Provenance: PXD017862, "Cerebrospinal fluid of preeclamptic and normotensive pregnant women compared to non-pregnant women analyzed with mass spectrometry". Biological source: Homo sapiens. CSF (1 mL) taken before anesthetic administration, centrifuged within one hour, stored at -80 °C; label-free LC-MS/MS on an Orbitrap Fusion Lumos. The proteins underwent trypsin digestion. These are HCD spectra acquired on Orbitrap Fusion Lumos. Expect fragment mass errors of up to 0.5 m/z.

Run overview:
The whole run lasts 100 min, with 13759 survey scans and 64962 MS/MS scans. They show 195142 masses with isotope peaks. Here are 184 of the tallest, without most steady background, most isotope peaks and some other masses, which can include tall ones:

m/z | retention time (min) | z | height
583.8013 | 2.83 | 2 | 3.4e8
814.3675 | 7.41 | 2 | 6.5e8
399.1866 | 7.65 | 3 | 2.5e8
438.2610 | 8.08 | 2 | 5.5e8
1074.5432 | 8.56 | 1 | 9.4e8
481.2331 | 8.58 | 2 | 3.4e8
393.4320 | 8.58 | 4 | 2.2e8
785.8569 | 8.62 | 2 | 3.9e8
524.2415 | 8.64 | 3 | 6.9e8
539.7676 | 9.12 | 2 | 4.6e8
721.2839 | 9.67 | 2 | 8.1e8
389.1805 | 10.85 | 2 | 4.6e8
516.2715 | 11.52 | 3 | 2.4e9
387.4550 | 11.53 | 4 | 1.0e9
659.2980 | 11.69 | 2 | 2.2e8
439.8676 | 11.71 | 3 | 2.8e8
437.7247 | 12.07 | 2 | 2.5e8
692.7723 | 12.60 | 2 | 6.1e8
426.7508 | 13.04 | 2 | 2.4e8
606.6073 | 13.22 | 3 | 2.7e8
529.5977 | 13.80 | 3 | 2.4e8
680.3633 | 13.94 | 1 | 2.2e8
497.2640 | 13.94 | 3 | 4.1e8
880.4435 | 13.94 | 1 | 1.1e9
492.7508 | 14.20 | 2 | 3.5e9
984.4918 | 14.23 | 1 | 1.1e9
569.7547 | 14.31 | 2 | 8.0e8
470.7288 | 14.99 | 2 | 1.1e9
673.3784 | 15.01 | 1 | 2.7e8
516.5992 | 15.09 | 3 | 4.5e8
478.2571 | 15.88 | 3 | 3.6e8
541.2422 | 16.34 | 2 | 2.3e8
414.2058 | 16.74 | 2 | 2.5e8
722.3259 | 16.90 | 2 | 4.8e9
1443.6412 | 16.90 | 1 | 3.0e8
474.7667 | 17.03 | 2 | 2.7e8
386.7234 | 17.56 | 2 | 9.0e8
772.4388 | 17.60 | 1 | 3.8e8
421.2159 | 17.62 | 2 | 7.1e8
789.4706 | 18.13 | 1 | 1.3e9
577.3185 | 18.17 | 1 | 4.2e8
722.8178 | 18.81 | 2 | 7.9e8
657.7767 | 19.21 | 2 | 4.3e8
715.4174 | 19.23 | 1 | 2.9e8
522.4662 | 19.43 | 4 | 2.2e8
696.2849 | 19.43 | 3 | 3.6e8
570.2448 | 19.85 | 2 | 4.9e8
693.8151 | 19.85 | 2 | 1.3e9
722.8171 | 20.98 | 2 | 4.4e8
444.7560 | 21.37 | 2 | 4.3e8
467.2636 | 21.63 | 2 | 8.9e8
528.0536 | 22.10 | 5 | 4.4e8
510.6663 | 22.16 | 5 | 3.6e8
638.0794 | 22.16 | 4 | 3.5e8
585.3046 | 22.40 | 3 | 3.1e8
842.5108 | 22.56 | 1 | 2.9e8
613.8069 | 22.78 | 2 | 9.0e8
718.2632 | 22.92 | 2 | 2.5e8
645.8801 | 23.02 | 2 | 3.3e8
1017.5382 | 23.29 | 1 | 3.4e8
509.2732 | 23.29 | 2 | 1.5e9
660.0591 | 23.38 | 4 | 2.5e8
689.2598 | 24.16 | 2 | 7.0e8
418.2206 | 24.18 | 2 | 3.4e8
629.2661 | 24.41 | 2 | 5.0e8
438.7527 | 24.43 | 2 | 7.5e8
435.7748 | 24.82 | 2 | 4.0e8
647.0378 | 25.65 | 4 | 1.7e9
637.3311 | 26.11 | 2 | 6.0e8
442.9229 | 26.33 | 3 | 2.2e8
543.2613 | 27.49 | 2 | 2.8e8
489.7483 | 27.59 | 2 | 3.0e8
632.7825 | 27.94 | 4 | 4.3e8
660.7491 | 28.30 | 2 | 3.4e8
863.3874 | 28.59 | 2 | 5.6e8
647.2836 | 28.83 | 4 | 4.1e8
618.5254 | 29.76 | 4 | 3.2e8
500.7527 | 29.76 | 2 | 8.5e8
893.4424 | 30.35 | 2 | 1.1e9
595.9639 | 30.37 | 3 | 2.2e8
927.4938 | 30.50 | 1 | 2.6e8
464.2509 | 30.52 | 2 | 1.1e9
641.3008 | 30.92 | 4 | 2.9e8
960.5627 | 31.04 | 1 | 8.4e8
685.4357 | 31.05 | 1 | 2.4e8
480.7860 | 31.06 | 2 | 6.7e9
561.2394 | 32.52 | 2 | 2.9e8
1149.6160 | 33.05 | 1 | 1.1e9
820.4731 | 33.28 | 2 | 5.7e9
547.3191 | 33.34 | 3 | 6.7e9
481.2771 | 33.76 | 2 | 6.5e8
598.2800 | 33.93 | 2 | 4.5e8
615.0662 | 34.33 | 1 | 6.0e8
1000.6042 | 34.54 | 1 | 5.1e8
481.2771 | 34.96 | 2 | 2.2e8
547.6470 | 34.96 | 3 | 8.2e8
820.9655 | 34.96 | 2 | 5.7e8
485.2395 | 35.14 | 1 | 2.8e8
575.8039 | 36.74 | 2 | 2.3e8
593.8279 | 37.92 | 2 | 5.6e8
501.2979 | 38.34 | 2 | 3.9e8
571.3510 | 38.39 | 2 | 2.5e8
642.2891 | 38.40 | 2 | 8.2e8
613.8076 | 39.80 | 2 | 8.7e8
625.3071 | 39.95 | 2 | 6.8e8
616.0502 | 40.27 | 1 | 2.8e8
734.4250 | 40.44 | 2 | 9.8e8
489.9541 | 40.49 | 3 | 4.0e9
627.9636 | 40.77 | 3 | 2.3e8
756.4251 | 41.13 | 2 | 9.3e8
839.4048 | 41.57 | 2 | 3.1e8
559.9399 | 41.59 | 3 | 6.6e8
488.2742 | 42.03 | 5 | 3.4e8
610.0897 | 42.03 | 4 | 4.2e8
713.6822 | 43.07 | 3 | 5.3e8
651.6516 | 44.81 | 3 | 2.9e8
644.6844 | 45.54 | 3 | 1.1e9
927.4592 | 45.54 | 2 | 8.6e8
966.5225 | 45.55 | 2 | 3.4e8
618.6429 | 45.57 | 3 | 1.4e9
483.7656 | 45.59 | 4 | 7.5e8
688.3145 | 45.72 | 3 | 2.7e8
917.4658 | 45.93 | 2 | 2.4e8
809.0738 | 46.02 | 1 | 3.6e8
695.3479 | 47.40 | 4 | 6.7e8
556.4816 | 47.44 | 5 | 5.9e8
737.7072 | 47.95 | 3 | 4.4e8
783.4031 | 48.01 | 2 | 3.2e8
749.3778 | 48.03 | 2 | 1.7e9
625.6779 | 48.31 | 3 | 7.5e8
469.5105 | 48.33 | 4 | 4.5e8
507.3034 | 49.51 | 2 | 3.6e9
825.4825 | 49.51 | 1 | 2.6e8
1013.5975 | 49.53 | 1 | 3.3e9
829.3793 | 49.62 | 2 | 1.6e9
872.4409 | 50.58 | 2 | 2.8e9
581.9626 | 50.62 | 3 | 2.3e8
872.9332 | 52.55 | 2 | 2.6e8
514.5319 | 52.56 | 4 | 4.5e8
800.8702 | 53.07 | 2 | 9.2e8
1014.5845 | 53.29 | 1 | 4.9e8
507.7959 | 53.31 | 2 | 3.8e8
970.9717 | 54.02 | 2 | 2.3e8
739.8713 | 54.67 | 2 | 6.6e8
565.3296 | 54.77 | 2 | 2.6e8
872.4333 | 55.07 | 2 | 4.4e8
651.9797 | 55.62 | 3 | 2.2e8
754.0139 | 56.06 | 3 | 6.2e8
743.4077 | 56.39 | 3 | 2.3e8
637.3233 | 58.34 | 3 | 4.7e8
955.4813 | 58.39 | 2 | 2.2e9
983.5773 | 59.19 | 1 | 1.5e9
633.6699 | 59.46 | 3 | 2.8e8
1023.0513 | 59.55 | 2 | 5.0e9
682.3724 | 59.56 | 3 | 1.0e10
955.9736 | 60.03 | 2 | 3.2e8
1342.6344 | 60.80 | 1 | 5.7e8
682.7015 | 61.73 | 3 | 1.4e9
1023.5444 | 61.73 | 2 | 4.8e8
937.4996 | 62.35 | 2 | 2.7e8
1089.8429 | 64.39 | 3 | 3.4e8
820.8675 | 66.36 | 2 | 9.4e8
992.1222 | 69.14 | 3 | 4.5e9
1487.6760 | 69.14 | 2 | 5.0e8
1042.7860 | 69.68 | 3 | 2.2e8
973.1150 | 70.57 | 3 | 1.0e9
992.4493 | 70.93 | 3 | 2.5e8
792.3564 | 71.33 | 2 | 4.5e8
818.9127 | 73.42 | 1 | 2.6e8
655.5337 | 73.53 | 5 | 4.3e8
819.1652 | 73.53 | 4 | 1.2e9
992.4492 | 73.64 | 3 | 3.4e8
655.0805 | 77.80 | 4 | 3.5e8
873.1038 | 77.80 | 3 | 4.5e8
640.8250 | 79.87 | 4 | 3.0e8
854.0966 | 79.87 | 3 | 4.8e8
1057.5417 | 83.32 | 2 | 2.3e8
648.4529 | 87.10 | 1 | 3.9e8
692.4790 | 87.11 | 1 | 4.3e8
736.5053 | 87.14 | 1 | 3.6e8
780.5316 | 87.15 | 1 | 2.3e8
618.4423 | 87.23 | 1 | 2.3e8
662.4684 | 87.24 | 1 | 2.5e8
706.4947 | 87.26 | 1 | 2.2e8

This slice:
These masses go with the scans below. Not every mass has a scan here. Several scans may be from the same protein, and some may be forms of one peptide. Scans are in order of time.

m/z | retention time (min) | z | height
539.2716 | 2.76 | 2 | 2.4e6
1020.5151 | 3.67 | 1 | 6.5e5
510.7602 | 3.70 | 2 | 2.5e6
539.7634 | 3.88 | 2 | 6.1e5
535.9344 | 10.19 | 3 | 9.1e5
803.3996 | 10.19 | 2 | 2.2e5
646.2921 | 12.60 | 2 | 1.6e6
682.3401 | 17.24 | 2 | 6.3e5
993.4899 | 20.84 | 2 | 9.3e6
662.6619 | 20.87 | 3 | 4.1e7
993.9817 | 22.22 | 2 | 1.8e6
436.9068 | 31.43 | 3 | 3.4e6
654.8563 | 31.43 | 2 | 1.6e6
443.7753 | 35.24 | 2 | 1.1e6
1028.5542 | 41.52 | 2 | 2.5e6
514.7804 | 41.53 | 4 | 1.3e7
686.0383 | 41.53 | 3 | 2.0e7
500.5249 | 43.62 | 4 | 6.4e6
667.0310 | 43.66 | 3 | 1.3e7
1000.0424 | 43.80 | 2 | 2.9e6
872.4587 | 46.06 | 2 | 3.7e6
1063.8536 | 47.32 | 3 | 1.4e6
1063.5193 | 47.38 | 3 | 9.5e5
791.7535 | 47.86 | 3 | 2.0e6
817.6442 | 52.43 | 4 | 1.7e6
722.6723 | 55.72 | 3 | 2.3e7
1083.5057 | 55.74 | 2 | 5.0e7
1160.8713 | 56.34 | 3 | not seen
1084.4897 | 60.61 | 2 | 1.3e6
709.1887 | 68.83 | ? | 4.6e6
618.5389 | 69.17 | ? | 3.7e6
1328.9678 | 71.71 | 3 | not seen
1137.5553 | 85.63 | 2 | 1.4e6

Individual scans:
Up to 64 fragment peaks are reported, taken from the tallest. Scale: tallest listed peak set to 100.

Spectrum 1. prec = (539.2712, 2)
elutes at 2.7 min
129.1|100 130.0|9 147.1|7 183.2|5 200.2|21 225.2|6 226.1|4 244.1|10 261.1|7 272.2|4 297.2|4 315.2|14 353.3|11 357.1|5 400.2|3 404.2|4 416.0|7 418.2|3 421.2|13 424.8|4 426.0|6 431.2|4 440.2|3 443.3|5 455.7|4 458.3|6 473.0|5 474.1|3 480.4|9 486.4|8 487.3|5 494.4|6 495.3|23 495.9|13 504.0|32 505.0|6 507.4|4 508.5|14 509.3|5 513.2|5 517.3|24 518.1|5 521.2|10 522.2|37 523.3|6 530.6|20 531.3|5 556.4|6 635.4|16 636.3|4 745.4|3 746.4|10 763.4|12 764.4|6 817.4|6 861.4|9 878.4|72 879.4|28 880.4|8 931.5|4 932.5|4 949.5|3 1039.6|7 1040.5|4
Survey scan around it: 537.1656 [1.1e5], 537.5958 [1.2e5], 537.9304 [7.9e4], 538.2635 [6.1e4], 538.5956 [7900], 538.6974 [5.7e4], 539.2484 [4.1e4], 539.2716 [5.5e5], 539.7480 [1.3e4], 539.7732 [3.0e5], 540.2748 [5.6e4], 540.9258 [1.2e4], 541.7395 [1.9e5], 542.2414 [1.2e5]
Annotation:
* 129.1 = y1-H2O
* 878.4 = y7
* 522.2 = y4
* 504.0 = y8^2
* 879.4 = y7+i
* 200.2 = b2
* 530.6 = precursor-H2O^2
* 635.4 = y5
* 315.2 = b3
* 421.2 = y3
* 763.4 = y6
* 746.4 = y6-NH3
* 244.1 = y2-NH3
* 861.4 = y7-NH3
* 261.1 = y2
* 147.1 = y1
* 817.4 = b7
* 764.4 = y6+i
* 556.4 = b5
* 523.3 = y4+i
* 443.3 = b4
* 183.2 = b2-NH3
* 404.2 = y3-NH3
* 636.3 = y5+i
* 931.5 = b8
* 297.2 = b3-H2O
* 745.4 = y6-H2O
Proposed sequence: AKDQLTC(+57.02)NK (prob. 99%)
From: Complement C3 (C3, P01024)

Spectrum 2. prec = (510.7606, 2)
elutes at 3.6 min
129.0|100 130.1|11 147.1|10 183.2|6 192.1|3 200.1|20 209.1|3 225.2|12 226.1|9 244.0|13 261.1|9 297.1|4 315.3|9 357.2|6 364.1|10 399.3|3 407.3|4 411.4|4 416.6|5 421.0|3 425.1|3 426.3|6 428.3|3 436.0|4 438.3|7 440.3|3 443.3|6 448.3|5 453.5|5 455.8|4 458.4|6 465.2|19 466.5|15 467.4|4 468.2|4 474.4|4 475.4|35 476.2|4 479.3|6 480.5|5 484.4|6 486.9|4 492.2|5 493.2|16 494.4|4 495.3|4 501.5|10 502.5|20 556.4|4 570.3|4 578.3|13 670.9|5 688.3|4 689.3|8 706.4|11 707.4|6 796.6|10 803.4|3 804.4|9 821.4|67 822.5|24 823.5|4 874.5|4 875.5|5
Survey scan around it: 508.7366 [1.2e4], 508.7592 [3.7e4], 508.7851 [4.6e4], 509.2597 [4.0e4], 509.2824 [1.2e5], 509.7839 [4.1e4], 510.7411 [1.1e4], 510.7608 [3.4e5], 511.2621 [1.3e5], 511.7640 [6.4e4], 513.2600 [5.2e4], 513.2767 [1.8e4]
Against scan 1, this peptide measures about 57.02 Da lighter. Recurring here: scan 1's b2, b3, b4, b5, y1 and y2. Moved by the same mass: scan 1's b8 to 874.5, y3 to 364.1, y4 to 465.2, y5 to 578.3, y6 to 706.4.
Annotation:
* 129.0 = y1-H2O
* 821.4 = y7
* 475.4 = y8^2
* 822.5 = y7+i
* 200.1 = b2
* 465.2 = y4
* 578.3 = y5
* 244.0 = y2-NH3
* 706.4 = y6
* 364.1 = y3
* 147.1 = y1
* 315.3 = b3
* 261.1 = y2
* 804.4 = y7-NH3
* 689.3 = y6-NH3
* 426.3 = b4-NH3
* 443.3 = b4
* 707.4 = y6+i
* 183.2 = b2-NH3
* 874.5 = b8
* 556.4 = b5
* 688.3 = y6-H2O
* 297.1 = b3-H2O
* 803.4 = y7-H2O
* 425.1 = b4-H2O
Proposed sequence: AKDQLTCNK (prob. 99%)
From: Complement C3 (C3, P01024)

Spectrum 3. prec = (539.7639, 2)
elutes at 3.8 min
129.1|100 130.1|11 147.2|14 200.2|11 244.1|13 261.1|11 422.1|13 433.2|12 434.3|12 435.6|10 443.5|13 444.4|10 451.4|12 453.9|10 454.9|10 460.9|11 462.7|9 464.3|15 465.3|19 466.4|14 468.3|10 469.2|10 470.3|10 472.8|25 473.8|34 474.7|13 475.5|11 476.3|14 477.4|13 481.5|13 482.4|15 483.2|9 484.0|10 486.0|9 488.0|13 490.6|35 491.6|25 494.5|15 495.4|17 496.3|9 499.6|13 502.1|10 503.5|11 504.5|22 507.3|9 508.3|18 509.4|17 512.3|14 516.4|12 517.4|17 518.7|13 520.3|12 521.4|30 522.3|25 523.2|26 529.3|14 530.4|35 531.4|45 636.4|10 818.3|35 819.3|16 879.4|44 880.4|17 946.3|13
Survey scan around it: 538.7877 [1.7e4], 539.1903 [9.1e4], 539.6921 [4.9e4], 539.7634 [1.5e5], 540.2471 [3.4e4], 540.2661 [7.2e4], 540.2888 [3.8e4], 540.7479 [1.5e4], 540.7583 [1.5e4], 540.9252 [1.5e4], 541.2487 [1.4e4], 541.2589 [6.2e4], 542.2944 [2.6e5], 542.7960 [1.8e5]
Relative to scan 2, this peptide measures about 58.01 Da heavier. The peaks in common include that scan's b2 and y1. Shifted by that mass, divided by the ion's charge: scan 2's y3 to 422.1, y4 to 523.2, y5 to 636.4, y7 to 879.4, y8^2 to 504.5.
Annotation:
* 129.1 = y1-H2O
* 879.4 = y7
* 530.4 = precursor-H2O^2
* 523.2 = y4
* 504.5 = y8^2
* 880.4 = y7+i
* 147.2 = y1
* 244.1 = y2-H2O
* 422.1 = y3
* 200.2 = b2
* 636.4 = y5
Proposed sequence: AKDQLTC(+57.02)N(+0.98)K (prob. 75%) / AKDQ(+0.98)LTC(+57.02)NK (prob. 20%)
Too few site-determining ions to place the modification firmly.
From: Complement C3 (C3, P01024)

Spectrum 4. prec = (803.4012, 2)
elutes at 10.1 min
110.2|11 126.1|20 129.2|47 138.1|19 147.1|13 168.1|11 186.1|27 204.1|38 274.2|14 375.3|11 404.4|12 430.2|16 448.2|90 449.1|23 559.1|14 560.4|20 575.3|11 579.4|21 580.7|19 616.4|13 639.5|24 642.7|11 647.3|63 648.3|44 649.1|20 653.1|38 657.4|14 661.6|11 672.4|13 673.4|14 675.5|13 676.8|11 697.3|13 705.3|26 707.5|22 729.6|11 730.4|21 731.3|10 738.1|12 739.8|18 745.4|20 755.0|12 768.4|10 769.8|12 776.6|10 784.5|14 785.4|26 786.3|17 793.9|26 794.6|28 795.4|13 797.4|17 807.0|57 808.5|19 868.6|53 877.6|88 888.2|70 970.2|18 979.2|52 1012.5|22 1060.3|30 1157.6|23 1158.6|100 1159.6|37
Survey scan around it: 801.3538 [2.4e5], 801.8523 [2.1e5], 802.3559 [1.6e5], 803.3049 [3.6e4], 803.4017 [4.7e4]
Annotation:
* 1158.6 = y10
* 448.2 = b3
* 129.2 = y1-H2O
* 1159.6 = y10+i
* 794.6 = precursor-H2O^2
* 785.4 = b6-NH3
* 449.1 = b3+i
* 560.4 = y5
* 430.2 = b3-H2O
* 784.5 = b6-H2O
* 147.1 = y1
* 675.5 = y6
* 616.4 = b10^2
* 110.2 = Imm-H
* 375.3 = y3
Proposed sequence: FYHPEKEDGKLN(+0.98)K (prob. 95%)
From: Complement C3 (C3, P01024)

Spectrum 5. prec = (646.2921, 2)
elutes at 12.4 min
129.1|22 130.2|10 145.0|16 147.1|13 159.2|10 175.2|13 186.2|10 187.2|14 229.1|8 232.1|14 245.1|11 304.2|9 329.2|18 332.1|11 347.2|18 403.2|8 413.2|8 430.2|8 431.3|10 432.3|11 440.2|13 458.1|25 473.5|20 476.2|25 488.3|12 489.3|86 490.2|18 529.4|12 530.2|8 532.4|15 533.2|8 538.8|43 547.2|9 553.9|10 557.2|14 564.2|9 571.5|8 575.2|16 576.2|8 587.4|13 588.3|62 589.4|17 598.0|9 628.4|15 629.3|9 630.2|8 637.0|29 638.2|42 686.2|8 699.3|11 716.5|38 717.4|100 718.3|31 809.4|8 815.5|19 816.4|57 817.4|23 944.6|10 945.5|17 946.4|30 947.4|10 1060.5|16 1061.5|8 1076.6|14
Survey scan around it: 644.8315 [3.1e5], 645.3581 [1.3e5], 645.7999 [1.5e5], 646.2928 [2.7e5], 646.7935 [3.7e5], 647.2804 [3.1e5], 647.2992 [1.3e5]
Annotation:
* 717.4 = y6
* 489.3 = y4
* 588.3 = y5
* 816.4 = y7
* 638.2 = precursor-NH3^2
* 718.3 = y6+i
* 476.2 = b5
* 458.1 = b5-H2O
* 817.4 = y7+i
* 473.5 = y8^2
* 347.2 = b4
* 490.2 = y4+i
* 329.2 = b4-H2O
* 589.4 = y5+i
* 945.5 = y8
* 1060.5 = y9
* 575.2 = b6
* 145.0 = b2
* 557.2 = b6-H2O
* 232.1 = b3
* 175.2 = y1
* 432.3 = y3
* 304.2 = y2
* 547.2 = a6
* 1061.5 = y9+i
* 576.2 = b6+i
* 686.2 = b7-H2O
Proposed sequence: SGSDEVQ(+0.98)VGQQ(+0.98)R (prob. 90%) / SGSDEVQ(+0.98)VGQ(+0.98)QR (prob. 5%)
Too few site-determining ions to place the modification firmly.
From: Complement C3 (C3, P01024)

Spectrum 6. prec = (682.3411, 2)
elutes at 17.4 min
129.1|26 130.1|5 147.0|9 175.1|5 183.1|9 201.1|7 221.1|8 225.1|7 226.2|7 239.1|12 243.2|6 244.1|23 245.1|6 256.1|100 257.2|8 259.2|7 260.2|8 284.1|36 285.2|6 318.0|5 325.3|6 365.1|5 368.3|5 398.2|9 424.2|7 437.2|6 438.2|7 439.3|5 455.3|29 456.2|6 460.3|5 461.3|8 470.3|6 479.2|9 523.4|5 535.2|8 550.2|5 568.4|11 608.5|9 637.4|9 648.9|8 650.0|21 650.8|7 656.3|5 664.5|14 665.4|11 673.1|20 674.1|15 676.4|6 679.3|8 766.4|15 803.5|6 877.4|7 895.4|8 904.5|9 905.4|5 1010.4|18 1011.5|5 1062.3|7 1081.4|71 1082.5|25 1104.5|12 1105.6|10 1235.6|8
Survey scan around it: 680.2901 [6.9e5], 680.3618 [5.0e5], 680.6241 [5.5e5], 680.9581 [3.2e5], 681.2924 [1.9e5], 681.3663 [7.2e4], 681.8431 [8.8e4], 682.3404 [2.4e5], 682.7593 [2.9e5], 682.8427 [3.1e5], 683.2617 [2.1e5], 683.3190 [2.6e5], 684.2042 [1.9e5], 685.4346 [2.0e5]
Annotation:
* 129.1 = y1-H2O
* 244.1 = y2
* 673.1 = precursor-H2O^2
* 1104.5 = y10
* 1105.6 = y10+i
* 904.5 = y8
* 147.0 = y1
* 260.2 = b2
* 1235.6 = y11
* 461.3 = y4
* 226.2 = y2-H2O
* 676.4 = b6
* 243.2 = b2-NH3
* 803.5 = y7
* 905.4 = y8+i
* 460.3 = b4
Proposed sequence: KMTVTDQVNCPK (prob. 90%)
From: Apolipoprotein D (APOD, P05090)

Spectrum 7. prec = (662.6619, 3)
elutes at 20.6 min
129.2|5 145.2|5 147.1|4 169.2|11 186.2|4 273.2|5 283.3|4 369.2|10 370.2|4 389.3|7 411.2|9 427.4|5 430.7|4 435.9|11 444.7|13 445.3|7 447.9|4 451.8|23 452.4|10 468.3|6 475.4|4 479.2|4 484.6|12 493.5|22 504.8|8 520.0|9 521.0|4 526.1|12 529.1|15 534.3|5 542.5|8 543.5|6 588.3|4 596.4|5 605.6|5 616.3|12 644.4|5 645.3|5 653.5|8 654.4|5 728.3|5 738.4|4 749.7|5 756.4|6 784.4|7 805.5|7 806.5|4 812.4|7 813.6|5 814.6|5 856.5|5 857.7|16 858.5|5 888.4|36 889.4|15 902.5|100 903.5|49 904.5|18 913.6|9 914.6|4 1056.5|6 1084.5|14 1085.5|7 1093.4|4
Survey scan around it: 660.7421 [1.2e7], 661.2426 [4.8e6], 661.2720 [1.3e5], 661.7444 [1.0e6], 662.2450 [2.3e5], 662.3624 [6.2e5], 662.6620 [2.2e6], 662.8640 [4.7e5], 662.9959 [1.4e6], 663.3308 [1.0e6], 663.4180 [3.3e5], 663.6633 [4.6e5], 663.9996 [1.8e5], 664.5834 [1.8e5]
Annotation:
* 902.5 = y8
* 903.5 = y8+i
* 888.4 = b8
* 451.8 = y8^2
* 493.5 = b9^2
* 857.7 = y15^2
* 889.4 = b8+i
* 1084.5 = b10
* 444.7 = b8^2
* 1085.5 = b10+i
* 805.5 = y7
* 129.2 = y1-H2O
* 273.2 = b3
* 145.2 = b2
* 147.1 = y1
* 806.5 = y7+i
Proposed sequence: SGQSEDRQPVPGQQMTLK (prob. 99%)
From: Complement C3 (C3, P01024)

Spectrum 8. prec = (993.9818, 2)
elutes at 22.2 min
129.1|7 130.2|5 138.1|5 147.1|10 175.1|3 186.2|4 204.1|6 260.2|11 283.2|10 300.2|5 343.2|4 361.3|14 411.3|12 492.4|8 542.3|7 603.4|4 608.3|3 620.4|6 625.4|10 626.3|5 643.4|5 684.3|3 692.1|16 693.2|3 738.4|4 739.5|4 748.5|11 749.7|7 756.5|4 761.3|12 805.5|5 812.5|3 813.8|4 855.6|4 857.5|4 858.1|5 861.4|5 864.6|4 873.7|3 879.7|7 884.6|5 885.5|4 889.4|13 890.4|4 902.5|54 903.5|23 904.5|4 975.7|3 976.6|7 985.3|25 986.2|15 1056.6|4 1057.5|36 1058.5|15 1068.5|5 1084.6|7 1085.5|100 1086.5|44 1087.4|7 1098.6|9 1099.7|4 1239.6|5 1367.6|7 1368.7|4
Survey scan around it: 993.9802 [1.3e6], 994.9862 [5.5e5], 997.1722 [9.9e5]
Compared with scan 7, this peptide measures about 0.99 Da heavier. Shared peaks include that scan's y1, y7, y8 and y15^2.
Annotation:
* 1085.5 = b10
* 902.5 = y8
* 1086.5 = b10+i
* 1057.5 = a10
* 985.3 = precursor-H2O^2
* 903.5 = y8+i
* 692.1 = y12^2
* 361.3 = y3
* 889.4 = b8
* 761.3 = b7
* 748.5 = y6
* 260.2 = y2
* 147.1 = y1
* 1098.6 = y10
* 492.4 = y4
* 1367.6 = b13
* 129.1 = y1-H2O
* 620.4 = y5
* 884.6 = y8-H2O
* 1239.6 = b12
* 805.5 = y7
* 861.4 = a8
* 1068.5 = b10-NH3
* 890.4 = b8+i
* 1368.7 = b13+i
* 343.2 = b4-H2O
* 1099.7 = y10+i
* 857.5 = y15^2
* 603.4 = y5-NH3
Proposed sequence: SGQ(+0.98)SEDRQPVPGQQMTLK (prob. 80%) / SGQSEDRQ(+0.98)PVPGQQMTLK (prob. 10%)
Too few site-determining ions to place the modification firmly.
From: Complement C3 (C3, P01024)

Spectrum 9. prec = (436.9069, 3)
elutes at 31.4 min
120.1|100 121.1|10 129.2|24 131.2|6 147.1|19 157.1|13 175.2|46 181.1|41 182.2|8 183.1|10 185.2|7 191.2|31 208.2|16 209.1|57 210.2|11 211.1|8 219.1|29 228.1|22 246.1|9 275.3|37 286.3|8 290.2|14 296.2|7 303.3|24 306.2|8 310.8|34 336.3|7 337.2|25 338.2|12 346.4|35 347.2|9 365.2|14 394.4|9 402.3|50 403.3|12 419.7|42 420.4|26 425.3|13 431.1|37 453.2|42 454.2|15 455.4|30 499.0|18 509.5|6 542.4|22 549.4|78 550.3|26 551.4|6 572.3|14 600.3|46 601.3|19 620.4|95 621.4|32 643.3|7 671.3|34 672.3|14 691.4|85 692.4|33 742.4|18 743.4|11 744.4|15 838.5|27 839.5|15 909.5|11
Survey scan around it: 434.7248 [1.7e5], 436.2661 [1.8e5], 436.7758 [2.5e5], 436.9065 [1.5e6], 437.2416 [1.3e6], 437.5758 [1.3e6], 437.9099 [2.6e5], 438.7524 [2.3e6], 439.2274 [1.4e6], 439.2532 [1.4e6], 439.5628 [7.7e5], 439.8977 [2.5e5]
Annotation:
* 120.1 = Imm-F
* 620.4 = y5
* 691.4 = y6
* 549.4 = y4
* 209.1 = b2-NH3
* 402.3 = y3
* 175.2 = y1
* 419.7 = y7^2
* 453.2 = b5-H2O
* 431.1 = precursor-H2O^3
* 275.3 = y4^2
* 346.4 = y6^2
* 310.8 = y5^2
* 692.4 = y6+i
* 621.4 = y5+i
* 455.4 = y8^2
* 838.5 = y7
* 550.3 = y4+i
* 303.3 = y2
* 542.4 = y10^2
* 742.4 = b8-H2O
* 499.0 = y9^2
* 208.2 = b2-H2O
* 839.5 = y7+i
* 157.1 = y1-H2O or b3^2
* 403.3 = y3+i
* 743.4 = b8-H2O+i
* 909.5 = y8
* 394.4 = y11^3
* 286.3 = y2-NH3
* 296.2 = b3-NH3
* 336.3 = b7-H2O^2
Proposed sequence: QPSSAFAAFVKR (prob. 99%)
From: Complement C3 (C3, P01024)

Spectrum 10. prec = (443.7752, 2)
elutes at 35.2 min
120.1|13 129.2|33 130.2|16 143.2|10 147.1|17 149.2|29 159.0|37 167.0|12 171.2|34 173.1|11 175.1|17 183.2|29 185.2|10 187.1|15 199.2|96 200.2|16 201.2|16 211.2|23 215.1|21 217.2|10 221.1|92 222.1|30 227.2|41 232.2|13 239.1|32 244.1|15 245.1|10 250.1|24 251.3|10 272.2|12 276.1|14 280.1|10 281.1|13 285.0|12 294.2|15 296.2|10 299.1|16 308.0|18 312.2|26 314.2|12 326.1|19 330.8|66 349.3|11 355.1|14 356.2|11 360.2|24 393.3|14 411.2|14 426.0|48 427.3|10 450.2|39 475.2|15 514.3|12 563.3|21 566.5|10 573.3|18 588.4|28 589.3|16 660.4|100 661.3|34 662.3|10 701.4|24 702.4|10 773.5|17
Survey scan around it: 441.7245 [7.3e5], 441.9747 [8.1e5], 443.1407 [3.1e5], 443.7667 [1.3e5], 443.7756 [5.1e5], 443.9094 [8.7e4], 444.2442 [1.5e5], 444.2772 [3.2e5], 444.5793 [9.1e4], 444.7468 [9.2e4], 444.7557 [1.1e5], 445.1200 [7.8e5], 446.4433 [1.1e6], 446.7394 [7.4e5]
Annotation:
* 660.4 = y6
* 199.2 = a2
* 330.8 = y6^2
* 227.2 = b2
* 450.2 = y4
* 661.3 = y6+i
* 129.2 = y1-H2O
* 250.1 = y2
* 563.3 = y5
* 147.1 = y1
* 773.5 = y7
* 232.2 = y2-H2O
* 349.3 = y3
* 296.2 = a3
Proposed sequence: ILPLTVCK (prob. 99%)
From: Complement component C7 (C7, P10643)

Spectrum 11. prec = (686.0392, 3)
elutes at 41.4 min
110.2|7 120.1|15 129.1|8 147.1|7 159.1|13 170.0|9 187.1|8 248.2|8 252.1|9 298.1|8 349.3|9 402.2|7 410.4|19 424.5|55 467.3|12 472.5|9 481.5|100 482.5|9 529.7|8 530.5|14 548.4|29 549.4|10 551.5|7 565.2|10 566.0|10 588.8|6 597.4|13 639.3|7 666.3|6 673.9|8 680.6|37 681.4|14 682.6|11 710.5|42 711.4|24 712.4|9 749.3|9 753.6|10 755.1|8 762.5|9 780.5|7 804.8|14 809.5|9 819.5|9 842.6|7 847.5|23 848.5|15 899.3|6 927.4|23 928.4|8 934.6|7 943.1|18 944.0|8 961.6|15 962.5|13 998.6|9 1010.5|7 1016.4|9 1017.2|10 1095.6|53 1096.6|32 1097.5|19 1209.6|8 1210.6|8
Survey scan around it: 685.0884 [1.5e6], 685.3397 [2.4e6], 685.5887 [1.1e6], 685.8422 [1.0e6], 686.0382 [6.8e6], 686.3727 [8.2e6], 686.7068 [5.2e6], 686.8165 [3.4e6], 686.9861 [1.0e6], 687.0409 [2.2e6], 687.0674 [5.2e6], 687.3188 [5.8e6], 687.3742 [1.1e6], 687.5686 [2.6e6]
Annotation:
* 481.5 = b8^2
* 424.5 = b7^2
* 1095.6 = y10
* 710.5 = b6
* 1096.6 = y10+i
* 548.4 = y10^2
* 711.4 = b6+i
* 927.4 = y8
* 847.5 = b7
* 848.5 = b7+i
* 961.6 = b8
* 120.1 = Imm-F
* 597.4 = b5
* 467.3 = b4-NH3
* 753.6 = b13-H2O^2
* 565.2 = b10^2
* 349.3 = y3
* 762.5 = b13^2
* 998.6 = y9
* 529.7 = b9^2
* 673.9 = y12^2
* 248.2 = y2
* 1209.6 = y11
* 928.4 = y8+i
* 842.6 = y15-H2O^2
* 780.5 = y7
* 147.1 = y1
* 110.2 = Imm-H
* 402.2 = y4-H2O
Proposed sequence: VRVELLHNPAFC(+57.02)SLATTK (prob. 99%)
From: Complement C3 (C3, P01024)

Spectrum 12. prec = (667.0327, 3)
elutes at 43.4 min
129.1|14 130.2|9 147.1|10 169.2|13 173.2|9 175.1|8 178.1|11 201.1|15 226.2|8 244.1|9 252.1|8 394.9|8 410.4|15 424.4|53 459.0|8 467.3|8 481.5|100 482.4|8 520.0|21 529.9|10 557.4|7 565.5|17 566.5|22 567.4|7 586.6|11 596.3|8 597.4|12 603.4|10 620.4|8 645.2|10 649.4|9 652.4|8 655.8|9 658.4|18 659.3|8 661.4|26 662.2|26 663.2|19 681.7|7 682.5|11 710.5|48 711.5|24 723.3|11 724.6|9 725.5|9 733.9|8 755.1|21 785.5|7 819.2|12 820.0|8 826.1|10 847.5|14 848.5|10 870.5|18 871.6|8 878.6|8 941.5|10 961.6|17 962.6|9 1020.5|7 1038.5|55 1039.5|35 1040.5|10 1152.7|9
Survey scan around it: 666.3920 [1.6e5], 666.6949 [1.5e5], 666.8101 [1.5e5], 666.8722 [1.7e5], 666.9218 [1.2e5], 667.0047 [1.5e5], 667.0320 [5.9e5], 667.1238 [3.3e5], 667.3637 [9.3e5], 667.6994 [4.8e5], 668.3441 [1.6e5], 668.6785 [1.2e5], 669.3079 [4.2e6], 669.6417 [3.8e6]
Relative to scan 11, this peptide measures about 57.02 Da lighter. The peaks in common include scan 11's b6, b7, b7^2, b8, b8^2, b9^2, b10^2 and y1. Shifted by that mass, divided by the ion's charge: scan 11's b13^2 to 733.9, y7 to 723.3, y8 to 870.5, y9 to 941.5, y10 to 1038.5.
Annotation:
* 481.5 = b8^2
* 1038.5 = y10
* 424.4 = b7^2
* 710.5 = b6
* 1039.5 = y10+i
* 661.4 = precursor-H2O^3
* 711.5 = b6+i
* 520.0 = y10^2
* 870.5 = y8
* 961.6 = b8
* 565.5 = b10^2
* 847.5 = b7
* 597.4 = b5
* 682.5 = a6
* 723.3 = y7
* 178.1 = b3^2
* 941.5 = y9
* 529.9 = b9^2
* 603.4 = y6-NH3
* 826.1 = b15^2
* 147.1 = y1
* 848.5 = b7+i
* 645.2 = y12^2
* 1152.7 = y11
* 962.6 = b8+i
* 871.6 = y8+i
* 175.1 = y3^2
* 620.4 = y6
* 733.9 = b13^2
* 467.3 = b4-NH3
* 1020.5 = y10-H2O
Proposed sequence: VRVELLHNPAFCSLATTK (prob. 99%)
From: Complement C3 (C3, P01024)

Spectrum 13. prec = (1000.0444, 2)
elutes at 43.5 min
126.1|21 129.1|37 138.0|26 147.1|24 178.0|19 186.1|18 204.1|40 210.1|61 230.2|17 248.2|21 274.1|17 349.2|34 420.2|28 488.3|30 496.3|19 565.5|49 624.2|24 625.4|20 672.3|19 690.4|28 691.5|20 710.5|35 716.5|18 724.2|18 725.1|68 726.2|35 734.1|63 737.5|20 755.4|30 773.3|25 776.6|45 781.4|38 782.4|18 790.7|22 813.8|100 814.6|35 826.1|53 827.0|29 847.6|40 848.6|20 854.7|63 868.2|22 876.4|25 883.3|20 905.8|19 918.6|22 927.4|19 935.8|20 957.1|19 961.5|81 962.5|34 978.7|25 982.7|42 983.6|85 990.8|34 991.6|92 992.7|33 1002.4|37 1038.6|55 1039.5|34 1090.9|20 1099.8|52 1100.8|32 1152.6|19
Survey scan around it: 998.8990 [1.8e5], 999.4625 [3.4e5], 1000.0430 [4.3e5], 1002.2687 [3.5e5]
Same neutral mass as scan 12, at another charge and at about the same time. Recurring here: scan 12's b7, b8, b10^2, b13^2, b15^2, y1, y10 and y11.
Annotation:
* 961.5 = b8
* 734.1 = b13^2
* 1038.6 = y10
* 826.1 = b15^2
* 565.5 = b10^2
* 847.6 = b7
* 129.1 = y1-H2O
* 710.5 = b6
* 349.2 = y3
* 962.5 = b8+i
* 990.8 = precursor-H2O^2
* 1039.5 = y10+i
* 420.2 = y4
* 690.4 = b12^2
* 147.1 = y1
* 790.7 = b14^2
* 248.2 = y2
* 848.6 = b7+i
* 1152.6 = y11
* 230.2 = y2-H2O
Proposed sequence: VRVELLHNPAFCSLATTK (prob. 98%)
From: Complement C3 (C3, P01024)

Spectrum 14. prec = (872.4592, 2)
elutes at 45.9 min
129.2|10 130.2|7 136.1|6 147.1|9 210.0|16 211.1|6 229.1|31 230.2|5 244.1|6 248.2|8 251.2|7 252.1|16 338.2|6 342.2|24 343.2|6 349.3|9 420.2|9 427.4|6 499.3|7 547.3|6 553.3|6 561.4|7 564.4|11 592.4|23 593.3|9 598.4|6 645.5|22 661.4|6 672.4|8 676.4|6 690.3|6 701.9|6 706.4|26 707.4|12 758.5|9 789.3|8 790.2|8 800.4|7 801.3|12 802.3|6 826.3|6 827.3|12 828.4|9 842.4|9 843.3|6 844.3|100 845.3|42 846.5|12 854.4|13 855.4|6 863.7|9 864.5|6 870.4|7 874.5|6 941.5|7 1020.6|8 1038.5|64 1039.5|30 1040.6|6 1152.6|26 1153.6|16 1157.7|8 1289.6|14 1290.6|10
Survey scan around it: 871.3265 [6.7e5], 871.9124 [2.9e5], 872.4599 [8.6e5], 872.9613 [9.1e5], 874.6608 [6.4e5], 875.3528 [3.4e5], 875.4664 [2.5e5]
Compared with scan 13, the neutral mass is about 255.17 Da lighter. Shared peaks include that scan's y1, y2, y3, y4, y10 and y11. Shifted by that mass: scan 13's b7 to 592.4 (b5 here), b8 to 706.4 (b6 here).
Annotation:
* 1038.5 = y10
* 229.1 = b2
* 1039.5 = y10+i
* 1152.6 = y11
* 706.4 = b6
* 342.2 = b3
* 592.4 = b5
* 645.5 = y12^2
* 1153.6 = y11+i
* 1289.6 = y12
* 707.4 = b6+i
* 564.4 = a5
* 1290.6 = y12+i
* 129.2 = y1-H2O
* 758.5 = y14^2
* 147.1 = y1
* 593.3 = b5+i
* 863.7 = precursor-H2O^2
* 349.3 = y3
* 420.2 = y4
* 248.2 = y2
* 1020.6 = y10-H2O
* 870.4 = y8
* 941.5 = y9
* 874.5 = b8
* 701.9 = y13^2
* 427.4 = a4
Proposed sequence: VELLHNPAFCSLATTK (prob. 99%)
From: Complement C3 (C3, P01024)

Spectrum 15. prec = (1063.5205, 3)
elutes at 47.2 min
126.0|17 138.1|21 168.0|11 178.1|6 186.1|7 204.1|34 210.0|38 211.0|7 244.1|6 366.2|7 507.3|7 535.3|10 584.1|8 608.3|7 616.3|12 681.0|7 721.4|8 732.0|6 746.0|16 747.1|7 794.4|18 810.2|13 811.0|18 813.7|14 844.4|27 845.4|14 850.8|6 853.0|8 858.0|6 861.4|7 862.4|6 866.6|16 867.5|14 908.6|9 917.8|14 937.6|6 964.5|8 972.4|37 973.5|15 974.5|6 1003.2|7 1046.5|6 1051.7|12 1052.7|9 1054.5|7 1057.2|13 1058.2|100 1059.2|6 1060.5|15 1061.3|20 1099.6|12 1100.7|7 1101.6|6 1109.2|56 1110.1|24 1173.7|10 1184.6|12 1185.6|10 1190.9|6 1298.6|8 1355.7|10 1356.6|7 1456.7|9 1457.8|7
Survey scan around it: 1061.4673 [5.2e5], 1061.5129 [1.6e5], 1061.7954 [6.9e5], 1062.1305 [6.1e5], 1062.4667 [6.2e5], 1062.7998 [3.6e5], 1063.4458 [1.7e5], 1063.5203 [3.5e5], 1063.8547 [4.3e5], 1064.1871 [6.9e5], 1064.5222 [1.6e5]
Annotation:
* 1109.2 = y20^2
* 972.4 = b8
* 844.4 = b7
* 746.0 = b13^2
* 1060.5 = y19^2
* 973.5 = b8+i
* 917.8 = b16^2
* 845.4 = b7+i
* 810.2 = b14^2
* 616.3 = b5
* 1184.6 = y10
* 1051.7 = y19-H2O^2 or b9-H2O
* 1355.7 = y12
* 535.3 = b9^2
* 1185.6 = y10+i
* 908.6 = b16-H2O^2
* 1456.7 = y13
* 721.4 = y6
* 1298.6 = y11
* 964.5 = y8
* 608.3 = y5
* 1457.8 = y13+i
* 507.3 = y4
* 1356.6 = y12+i
* 858.0 = b15-H2O^2
Proposed sequence: RPSC(+57.02)DIDKPPPNIELTGNGYNELTGQFR (prob. 99%)
From: Complement component C7 (C7, P10643)

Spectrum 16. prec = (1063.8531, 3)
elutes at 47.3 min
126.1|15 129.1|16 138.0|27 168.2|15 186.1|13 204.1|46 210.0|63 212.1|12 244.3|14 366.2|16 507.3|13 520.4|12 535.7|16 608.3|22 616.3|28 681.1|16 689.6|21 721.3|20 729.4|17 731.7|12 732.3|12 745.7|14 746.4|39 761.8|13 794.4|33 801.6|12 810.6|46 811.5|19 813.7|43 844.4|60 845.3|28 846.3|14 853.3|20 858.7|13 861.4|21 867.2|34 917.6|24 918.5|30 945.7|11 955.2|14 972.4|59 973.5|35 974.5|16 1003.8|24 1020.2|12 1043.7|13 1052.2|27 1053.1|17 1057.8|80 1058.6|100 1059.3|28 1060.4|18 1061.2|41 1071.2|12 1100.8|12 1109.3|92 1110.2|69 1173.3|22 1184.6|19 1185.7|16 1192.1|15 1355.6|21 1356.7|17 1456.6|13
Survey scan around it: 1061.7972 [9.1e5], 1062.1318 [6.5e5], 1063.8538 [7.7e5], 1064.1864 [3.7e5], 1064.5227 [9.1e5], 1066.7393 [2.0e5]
Annotation:
* 1109.3 = y20^2
* 1057.8 = precursor-H2O^3
* 844.4 = b7
* 972.4 = b8
* 810.6 = b14^2
* 973.5 = b8+i
* 867.2 = b15^2
* 845.3 = b7+i
* 616.3 = b5
* 917.6 = b16^2
* 1173.3 = y21^2
* 608.3 = y5
* 1355.6 = y12
* 689.6 = b12^2
* 861.4 = b23^3
* 721.3 = y6
* 1184.6 = y10
* 1356.7 = y12+i
* 729.4 = b6
* 129.1 = a1
* 1185.7 = y10+i
* 1456.6 = y13
* 507.3 = y4
* 858.7 = y23^3 or b15-NH3^2
* 801.6 = b14-H2O^2
Proposed sequence: RPSC(+57.02)DIDKPPPNIELTGNGYNELTGQFR via the M+1 peak (prob. 85%)
From: Complement component C7 (C7, P10643)

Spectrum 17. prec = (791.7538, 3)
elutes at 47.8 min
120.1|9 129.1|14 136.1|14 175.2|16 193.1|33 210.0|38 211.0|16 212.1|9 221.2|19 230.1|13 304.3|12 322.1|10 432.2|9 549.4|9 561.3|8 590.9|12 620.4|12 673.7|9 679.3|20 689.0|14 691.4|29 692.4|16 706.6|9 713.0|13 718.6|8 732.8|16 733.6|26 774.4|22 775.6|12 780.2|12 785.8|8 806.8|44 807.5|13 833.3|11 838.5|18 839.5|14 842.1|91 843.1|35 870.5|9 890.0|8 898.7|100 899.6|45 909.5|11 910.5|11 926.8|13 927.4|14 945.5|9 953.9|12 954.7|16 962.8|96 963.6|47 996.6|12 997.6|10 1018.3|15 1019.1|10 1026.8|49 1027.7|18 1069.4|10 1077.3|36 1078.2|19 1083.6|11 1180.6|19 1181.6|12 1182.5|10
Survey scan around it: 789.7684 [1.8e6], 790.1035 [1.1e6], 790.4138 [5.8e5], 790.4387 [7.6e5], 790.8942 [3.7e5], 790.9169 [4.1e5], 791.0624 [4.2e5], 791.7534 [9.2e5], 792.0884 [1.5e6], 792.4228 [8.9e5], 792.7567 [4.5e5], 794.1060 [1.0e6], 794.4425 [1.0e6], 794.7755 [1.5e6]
Relative to scan 9, this peptide measures about 1064.54 Da heavier. Recurring here: that scan's y1, y4, y5 and y7.
Annotation:
* 898.7 = y16^2
* 962.8 = y17^2
* 842.1 = y15^2 or b15^2
* 1026.8 = y18^2
* 806.8 = y14^2
* 1077.3 = y19^2
* 193.1 = a2
* 691.4 = y6 or b6
* 1180.6 = y11
* 221.2 = b2
* 838.5 = y7
* 732.8 = y13^2 or b13^2
* 175.2 = y1
* 136.1 = Imm-Y
* 590.9 = y11^2
* 1181.6 = y11+i
* 996.6 = y9
* 620.4 = y5
* 1083.6 = y10
* 909.5 = y8 or b8
* 322.1 = b3
* 432.2 = b4-H2O
* 549.4 = y4
* 120.1 = Imm-F
* 561.3 = b5-NH3
* 718.6 = y19^3
Proposed sequence: GYTQQLAFRQPSSAFAAFVKR (prob. 99%)
From: Complement C3 (C3, P01024)

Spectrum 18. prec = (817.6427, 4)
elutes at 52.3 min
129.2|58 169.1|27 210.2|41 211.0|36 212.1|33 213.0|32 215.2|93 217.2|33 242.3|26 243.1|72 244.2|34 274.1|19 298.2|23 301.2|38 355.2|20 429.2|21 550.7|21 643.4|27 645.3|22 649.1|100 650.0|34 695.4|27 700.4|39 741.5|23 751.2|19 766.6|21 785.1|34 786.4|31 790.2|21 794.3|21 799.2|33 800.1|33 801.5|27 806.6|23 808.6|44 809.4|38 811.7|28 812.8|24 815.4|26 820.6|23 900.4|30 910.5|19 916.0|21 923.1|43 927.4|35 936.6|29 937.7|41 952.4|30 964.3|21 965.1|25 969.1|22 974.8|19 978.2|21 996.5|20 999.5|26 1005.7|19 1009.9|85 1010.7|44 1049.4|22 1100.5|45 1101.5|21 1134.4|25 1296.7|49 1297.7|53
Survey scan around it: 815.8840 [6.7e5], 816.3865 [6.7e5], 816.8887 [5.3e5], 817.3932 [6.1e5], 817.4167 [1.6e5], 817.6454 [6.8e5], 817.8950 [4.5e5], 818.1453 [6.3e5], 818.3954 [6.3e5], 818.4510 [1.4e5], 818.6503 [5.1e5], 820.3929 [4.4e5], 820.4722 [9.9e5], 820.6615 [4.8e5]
Annotation:
* 649.1 = y12^2
* 215.2 = a2
* 1009.9 = y19^2
* 243.1 = b2
* 129.2 = y1-H2O
* 1296.7 = y12
* 1100.5 = y10
* 700.4 = y6
* 301.2 = y3
* 927.4 = b17-H2O^2
* 786.4 = b14^2
* 900.4 = y8
* 936.6 = b17^2
* 999.5 = y9
* 1134.4 = b21^2
* 550.7 = y10^2
* 1101.5 = y10+i
Proposed sequence: LESEETM(+15.99)VLEAHDAQGDVPVTVTVHDFPGK via the M+1 peak (prob. 85%)
From: Complement C3 (C3, P01024)

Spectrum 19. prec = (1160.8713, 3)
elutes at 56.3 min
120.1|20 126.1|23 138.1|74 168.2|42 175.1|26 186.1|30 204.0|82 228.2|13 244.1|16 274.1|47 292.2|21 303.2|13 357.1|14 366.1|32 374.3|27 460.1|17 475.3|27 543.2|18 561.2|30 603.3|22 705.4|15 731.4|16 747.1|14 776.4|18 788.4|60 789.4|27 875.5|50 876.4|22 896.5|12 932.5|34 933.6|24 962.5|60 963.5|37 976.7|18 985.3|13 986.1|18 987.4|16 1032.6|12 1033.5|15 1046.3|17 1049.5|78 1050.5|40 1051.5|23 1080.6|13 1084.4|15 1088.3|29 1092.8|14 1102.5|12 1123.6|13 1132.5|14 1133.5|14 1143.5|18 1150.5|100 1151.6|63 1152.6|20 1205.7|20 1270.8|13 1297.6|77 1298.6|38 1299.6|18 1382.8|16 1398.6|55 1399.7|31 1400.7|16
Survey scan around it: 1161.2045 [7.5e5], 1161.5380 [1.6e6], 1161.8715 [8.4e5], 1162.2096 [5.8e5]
Annotation:
* 1150.5 = y11
* 1049.5 = y10
* 1297.6 = y12
* 1151.6 = y11+i
* 962.5 = y9
* 788.4 = y7
* 1398.6 = y13
* 875.5 = y8
* 1050.5 = y10+i
* 1298.6 = y12+i
* 963.5 = y9+i
* 366.1 = y6^2
* 1399.7 = y13+i
* 561.2 = b6
* 374.3 = y3
* 475.3 = y4
* 789.4 = y7+i
* 175.1 = y1
* 876.4 = y8+i
* 603.3 = y5
* 120.1 = Imm-F
* 543.2 = b6-H2O
* 460.1 = b5
* 731.4 = y6
* 987.4 = b11
* 357.1 = b4
* 747.1 = b16^2
* 1133.5 = y11-NH3
* 1132.5 = y11-H2O
* 985.3 = b21^2
* 303.2 = y2
* 1102.5 = b12
Proposed sequence: ADIGCTPGSGKDYAGVFSDAGLTFTSSSGQQTAQR (prob. 99%)
From: Complement C3 (C3, P01024)

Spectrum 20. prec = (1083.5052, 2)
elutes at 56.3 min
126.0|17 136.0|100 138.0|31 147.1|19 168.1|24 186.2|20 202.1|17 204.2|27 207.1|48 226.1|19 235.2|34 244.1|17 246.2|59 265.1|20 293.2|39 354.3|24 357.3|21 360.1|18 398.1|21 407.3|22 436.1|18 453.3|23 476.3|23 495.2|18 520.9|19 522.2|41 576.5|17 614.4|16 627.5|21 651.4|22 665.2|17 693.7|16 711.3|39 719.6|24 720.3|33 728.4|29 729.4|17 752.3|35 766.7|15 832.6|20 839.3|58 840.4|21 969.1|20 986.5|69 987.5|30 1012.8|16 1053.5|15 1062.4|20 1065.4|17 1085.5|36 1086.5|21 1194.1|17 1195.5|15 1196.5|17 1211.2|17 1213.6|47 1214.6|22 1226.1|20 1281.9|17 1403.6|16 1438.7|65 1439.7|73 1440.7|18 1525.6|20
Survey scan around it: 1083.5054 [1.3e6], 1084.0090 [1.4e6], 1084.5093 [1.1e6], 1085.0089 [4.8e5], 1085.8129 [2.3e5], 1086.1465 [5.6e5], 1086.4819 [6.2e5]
Annotation:
* 136.0 = Imm-Y
* 1439.7 = y12+i
* 986.5 = y8
* 1438.7 = y12
* 246.2 = y2
* 839.3 = y7
* 207.1 = a2
* 1213.6 = y10
* 522.2 = y4
* 1085.5 = y9
* 752.3 = y6
* 235.2 = b2
* 720.3 = y12^2
* 987.5 = y8+i
* 728.4 = b6
* 1214.6 = y10+i
* 651.4 = y5
* 357.3 = y3-H2O
* 840.4 = y7+i
* 398.1 = b3
* 1086.5 = y9+i
* 147.1 = y1
* 1196.5 = y10-NH3
* 729.4 = b6+i
Proposed sequence: AYYENSPQQVFSTEFEVK (prob. 99%)
From: Complement C3 (C3, P01024)

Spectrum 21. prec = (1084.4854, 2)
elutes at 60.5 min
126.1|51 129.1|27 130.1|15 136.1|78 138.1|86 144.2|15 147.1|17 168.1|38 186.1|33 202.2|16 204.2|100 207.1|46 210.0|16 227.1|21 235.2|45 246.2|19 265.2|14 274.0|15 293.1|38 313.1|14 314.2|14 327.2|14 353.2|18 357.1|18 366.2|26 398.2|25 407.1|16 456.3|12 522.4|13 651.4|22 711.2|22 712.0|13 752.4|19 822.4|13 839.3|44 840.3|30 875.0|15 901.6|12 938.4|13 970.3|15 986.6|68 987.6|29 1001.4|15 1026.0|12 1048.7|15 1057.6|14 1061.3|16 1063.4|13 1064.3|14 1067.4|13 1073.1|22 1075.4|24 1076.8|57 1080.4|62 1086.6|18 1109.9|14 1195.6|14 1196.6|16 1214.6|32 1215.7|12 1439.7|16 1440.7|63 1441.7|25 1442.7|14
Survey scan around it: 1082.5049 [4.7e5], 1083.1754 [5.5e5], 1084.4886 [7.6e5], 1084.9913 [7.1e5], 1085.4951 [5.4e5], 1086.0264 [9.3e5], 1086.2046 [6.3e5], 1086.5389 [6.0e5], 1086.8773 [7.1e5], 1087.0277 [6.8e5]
Annotation:
* 136.1 = Imm-Y
* 986.6 = y8
* 1440.7 = y12
* 207.1 = a2
* 235.2 = b2
* 839.3 = y7
* 1214.6 = y10
* 840.3 = y7+i
* 987.6 = y8+i
* 129.1 = y1-H2O
* 1441.7 = y12+i
* 398.2 = b3
* 1075.4 = precursor-H2O^2
* 651.4 = y5
* 246.2 = y2
* 752.4 = y6
* 147.1 = y1
* 1196.6 = y10-H2O
* 522.4 = y4
* 822.4 = y7-NH3
* 1215.7 = y10+i
Proposed sequence: AYYENSPQ(+0.98)Q(+0.98)VFSTEFEVK (prob. 35%) / AYYEN(+0.98)SPQQ(+0.98)VFSTEFEVK (prob. 30%) / AYYEN(+0.98)SPQ(+0.98)QVFSTEFEVK (prob. 20%)
Too few site-determining ions to place the modification firmly.
From: Complement C3 (C3, P01024)

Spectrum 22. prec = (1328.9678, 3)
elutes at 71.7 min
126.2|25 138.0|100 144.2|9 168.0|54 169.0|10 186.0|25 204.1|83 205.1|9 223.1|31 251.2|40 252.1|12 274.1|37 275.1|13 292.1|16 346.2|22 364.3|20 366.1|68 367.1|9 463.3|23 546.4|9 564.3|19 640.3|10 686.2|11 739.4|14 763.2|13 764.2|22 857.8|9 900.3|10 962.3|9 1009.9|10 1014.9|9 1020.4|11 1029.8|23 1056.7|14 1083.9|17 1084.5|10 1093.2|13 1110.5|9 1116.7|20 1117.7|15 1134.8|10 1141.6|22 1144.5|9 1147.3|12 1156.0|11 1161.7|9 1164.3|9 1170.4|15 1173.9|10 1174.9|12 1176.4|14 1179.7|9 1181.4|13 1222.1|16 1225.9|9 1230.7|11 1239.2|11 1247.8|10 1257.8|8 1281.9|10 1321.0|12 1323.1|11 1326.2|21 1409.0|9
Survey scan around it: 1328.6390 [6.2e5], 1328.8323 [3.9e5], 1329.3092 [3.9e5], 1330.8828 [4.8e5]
Annotation:
* 251.2 = b2
* 223.1 = a2
* 126.2 = b2^2
* 1029.8 = y17^2
* 463.3 = b4
* 764.2 = y19^3
* 346.2 = b3-H2O
* 364.3 = b3
* 564.3 = b5
* 739.4 = y11^2
* 763.2 = b14^2
* 1230.7 = y21^2
* 640.3 = b12^2
* 546.4 = b5-H2O
Proposed sequence: HLIVTPSGC(+57.02)GEQNMIGMTPTVIAVHYLDETEQWEK via the M+1 peak (prob. 35%) / HLIVTPSGC(+57.02)GEQN(+0.98)MIGMTPTVIAVHYLDETEQWEK (prob. 25%) / HLIVTPSGC(+57.02)GEQ(+0.98)NMIGMTPTVIAVHYLDETEQWEK (prob. 15%)
From: Complement C3 (C3, P01024), if the peptide is right

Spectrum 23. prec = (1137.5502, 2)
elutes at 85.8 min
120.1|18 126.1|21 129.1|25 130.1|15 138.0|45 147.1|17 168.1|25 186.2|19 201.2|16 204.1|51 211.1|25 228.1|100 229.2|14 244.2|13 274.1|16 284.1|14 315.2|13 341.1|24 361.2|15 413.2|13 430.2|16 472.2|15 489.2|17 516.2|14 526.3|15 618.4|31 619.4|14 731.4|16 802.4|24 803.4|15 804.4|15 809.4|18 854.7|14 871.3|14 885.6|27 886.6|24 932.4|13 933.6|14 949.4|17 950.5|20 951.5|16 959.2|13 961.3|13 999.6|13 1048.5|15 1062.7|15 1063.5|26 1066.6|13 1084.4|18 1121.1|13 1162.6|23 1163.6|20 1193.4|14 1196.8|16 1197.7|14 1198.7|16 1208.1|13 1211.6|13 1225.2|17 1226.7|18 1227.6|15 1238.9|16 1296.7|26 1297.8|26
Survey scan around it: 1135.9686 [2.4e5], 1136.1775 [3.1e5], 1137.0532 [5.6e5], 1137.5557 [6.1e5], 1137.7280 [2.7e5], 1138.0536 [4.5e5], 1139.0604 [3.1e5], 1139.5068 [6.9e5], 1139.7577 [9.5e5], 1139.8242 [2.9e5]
Annotation:
* 228.1 = b2
* 618.4 = y5
* 211.1 = b2-NH3
* 129.1 = y1-H2O
* 341.1 = b3
* 802.4 = y7
* 120.1 = Imm-F
* 489.2 = y4
* 949.4 = y8
* 147.1 = y1
* 731.4 = y6
* 804.4 = b7
* 361.2 = y3
* 803.4 = y7+i
* 1048.5 = b9
* 1062.7 = y9
* 472.2 = y4-NH3
* 619.4 = y5+i
* 1193.4 = b10-H2O
* 932.4 = y8-NH3
* 1211.6 = b10
Proposed sequence: VQLSNDFDEYIM(+15.99)AIEQTIK via the M+1 peak (prob. 80%)
From: Complement C3 (C3, P01024), if the peptide is right

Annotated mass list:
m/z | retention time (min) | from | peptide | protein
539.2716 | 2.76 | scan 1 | AKDQLTC(+57.02)NK | C3
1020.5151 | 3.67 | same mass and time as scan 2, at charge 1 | AKDQLTCNK | C3
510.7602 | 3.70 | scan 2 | AKDQLTCNK | C3
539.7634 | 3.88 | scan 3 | AKDQLTC(+57.02)N(+0.98)K (site uncertain) | C3
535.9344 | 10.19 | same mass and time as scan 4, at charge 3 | FYHPEKEDGKLN(+0.98)K | C3
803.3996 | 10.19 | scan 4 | FYHPEKEDGKLN(+0.98)K | C3
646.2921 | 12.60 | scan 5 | SGSDEVQ(+0.98)VGQQ(+0.98)R (site uncertain) | C3
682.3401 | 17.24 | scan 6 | KMTVTDQVNCPK | APOD
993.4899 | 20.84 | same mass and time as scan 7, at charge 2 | SGQSEDRQPVPGQQMTLK | C3
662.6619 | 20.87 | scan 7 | SGQSEDRQPVPGQQMTLK | C3
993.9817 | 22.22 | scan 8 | SGQ(+0.98)SEDRQPVPGQQMTLK (site uncertain) | C3
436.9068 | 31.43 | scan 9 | QPSSAFAAFVKR | C3
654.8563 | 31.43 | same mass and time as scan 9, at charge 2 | QPSSAFAAFVKR | C3
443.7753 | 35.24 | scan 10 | ILPLTVCK | C7
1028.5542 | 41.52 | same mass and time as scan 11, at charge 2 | VRVELLHNPAFC(+57.02)SLATTK | C3
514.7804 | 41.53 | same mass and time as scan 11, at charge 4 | VRVELLHNPAFC(+57.02)SLATTK | C3
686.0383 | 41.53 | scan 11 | VRVELLHNPAFC(+57.02)SLATTK | C3
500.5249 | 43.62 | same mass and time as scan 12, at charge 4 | VRVELLHNPAFCSLATTK | C3
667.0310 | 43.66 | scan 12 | VRVELLHNPAFCSLATTK | C3
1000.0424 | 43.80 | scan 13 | VRVELLHNPAFCSLATTK | C3
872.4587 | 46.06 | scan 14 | VELLHNPAFCSLATTK | C3
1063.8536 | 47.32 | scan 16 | RPSC(+57.02)DIDKPPPNIELTGNGYNELTGQFR via the M+1 peak | C7
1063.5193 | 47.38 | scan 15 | RPSC(+57.02)DIDKPPPNIELTGNGYNELTGQFR | C7
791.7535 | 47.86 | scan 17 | GYTQQLAFRQPSSAFAAFVKR | C3
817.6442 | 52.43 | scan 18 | LESEETM(+15.99)VLEAHDAQGDVPVTVTVHDFPGK via the M+1 peak | C3
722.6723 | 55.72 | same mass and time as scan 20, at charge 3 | AYYENSPQQVFSTEFEVK | C3
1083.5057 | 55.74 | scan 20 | AYYENSPQQVFSTEFEVK | C3
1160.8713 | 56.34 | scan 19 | ADIGCTPGSGKDYAGVFSDAGLTFTSSSGQQTAQR | C3
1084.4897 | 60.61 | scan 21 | AYYENSPQ(+0.98)Q(+0.98)VFSTEFEVK (site uncertain) | C3
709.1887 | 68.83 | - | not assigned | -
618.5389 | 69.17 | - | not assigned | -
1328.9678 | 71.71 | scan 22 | HLIVTPSGC(+57.02)GEQNMIGMTPTVIAVHYLDETEQWEK via the M+1 peak (only a guess) | C3, if the peptide is right
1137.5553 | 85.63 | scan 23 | VQLSNDFDEYIM(+15.99)AIEQTIK via the M+1 peak (uncertain) | C3, if the peptide is right

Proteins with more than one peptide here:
- Scans 1, 2, 3, 4, 5, 7, 8, 9, 11, 12, 13, 14, 17, 18, 19, 20 and 21: 11 peptides of Complement C3 (C3, P01024). These scans cover residues 36-65, 208-225, 567-584, 623-657, 862-879, 1052-1072, 1352-1360, 1492-1504 and 1571-1582 of its 1663 residues. Scans 22 and 23 may belong here too.
- Scans 10, 15 and 16: 2 peptides of Complement component C7 (C7, P10643). These scans cover residues 125-152 and 737-744 of its 843 residues.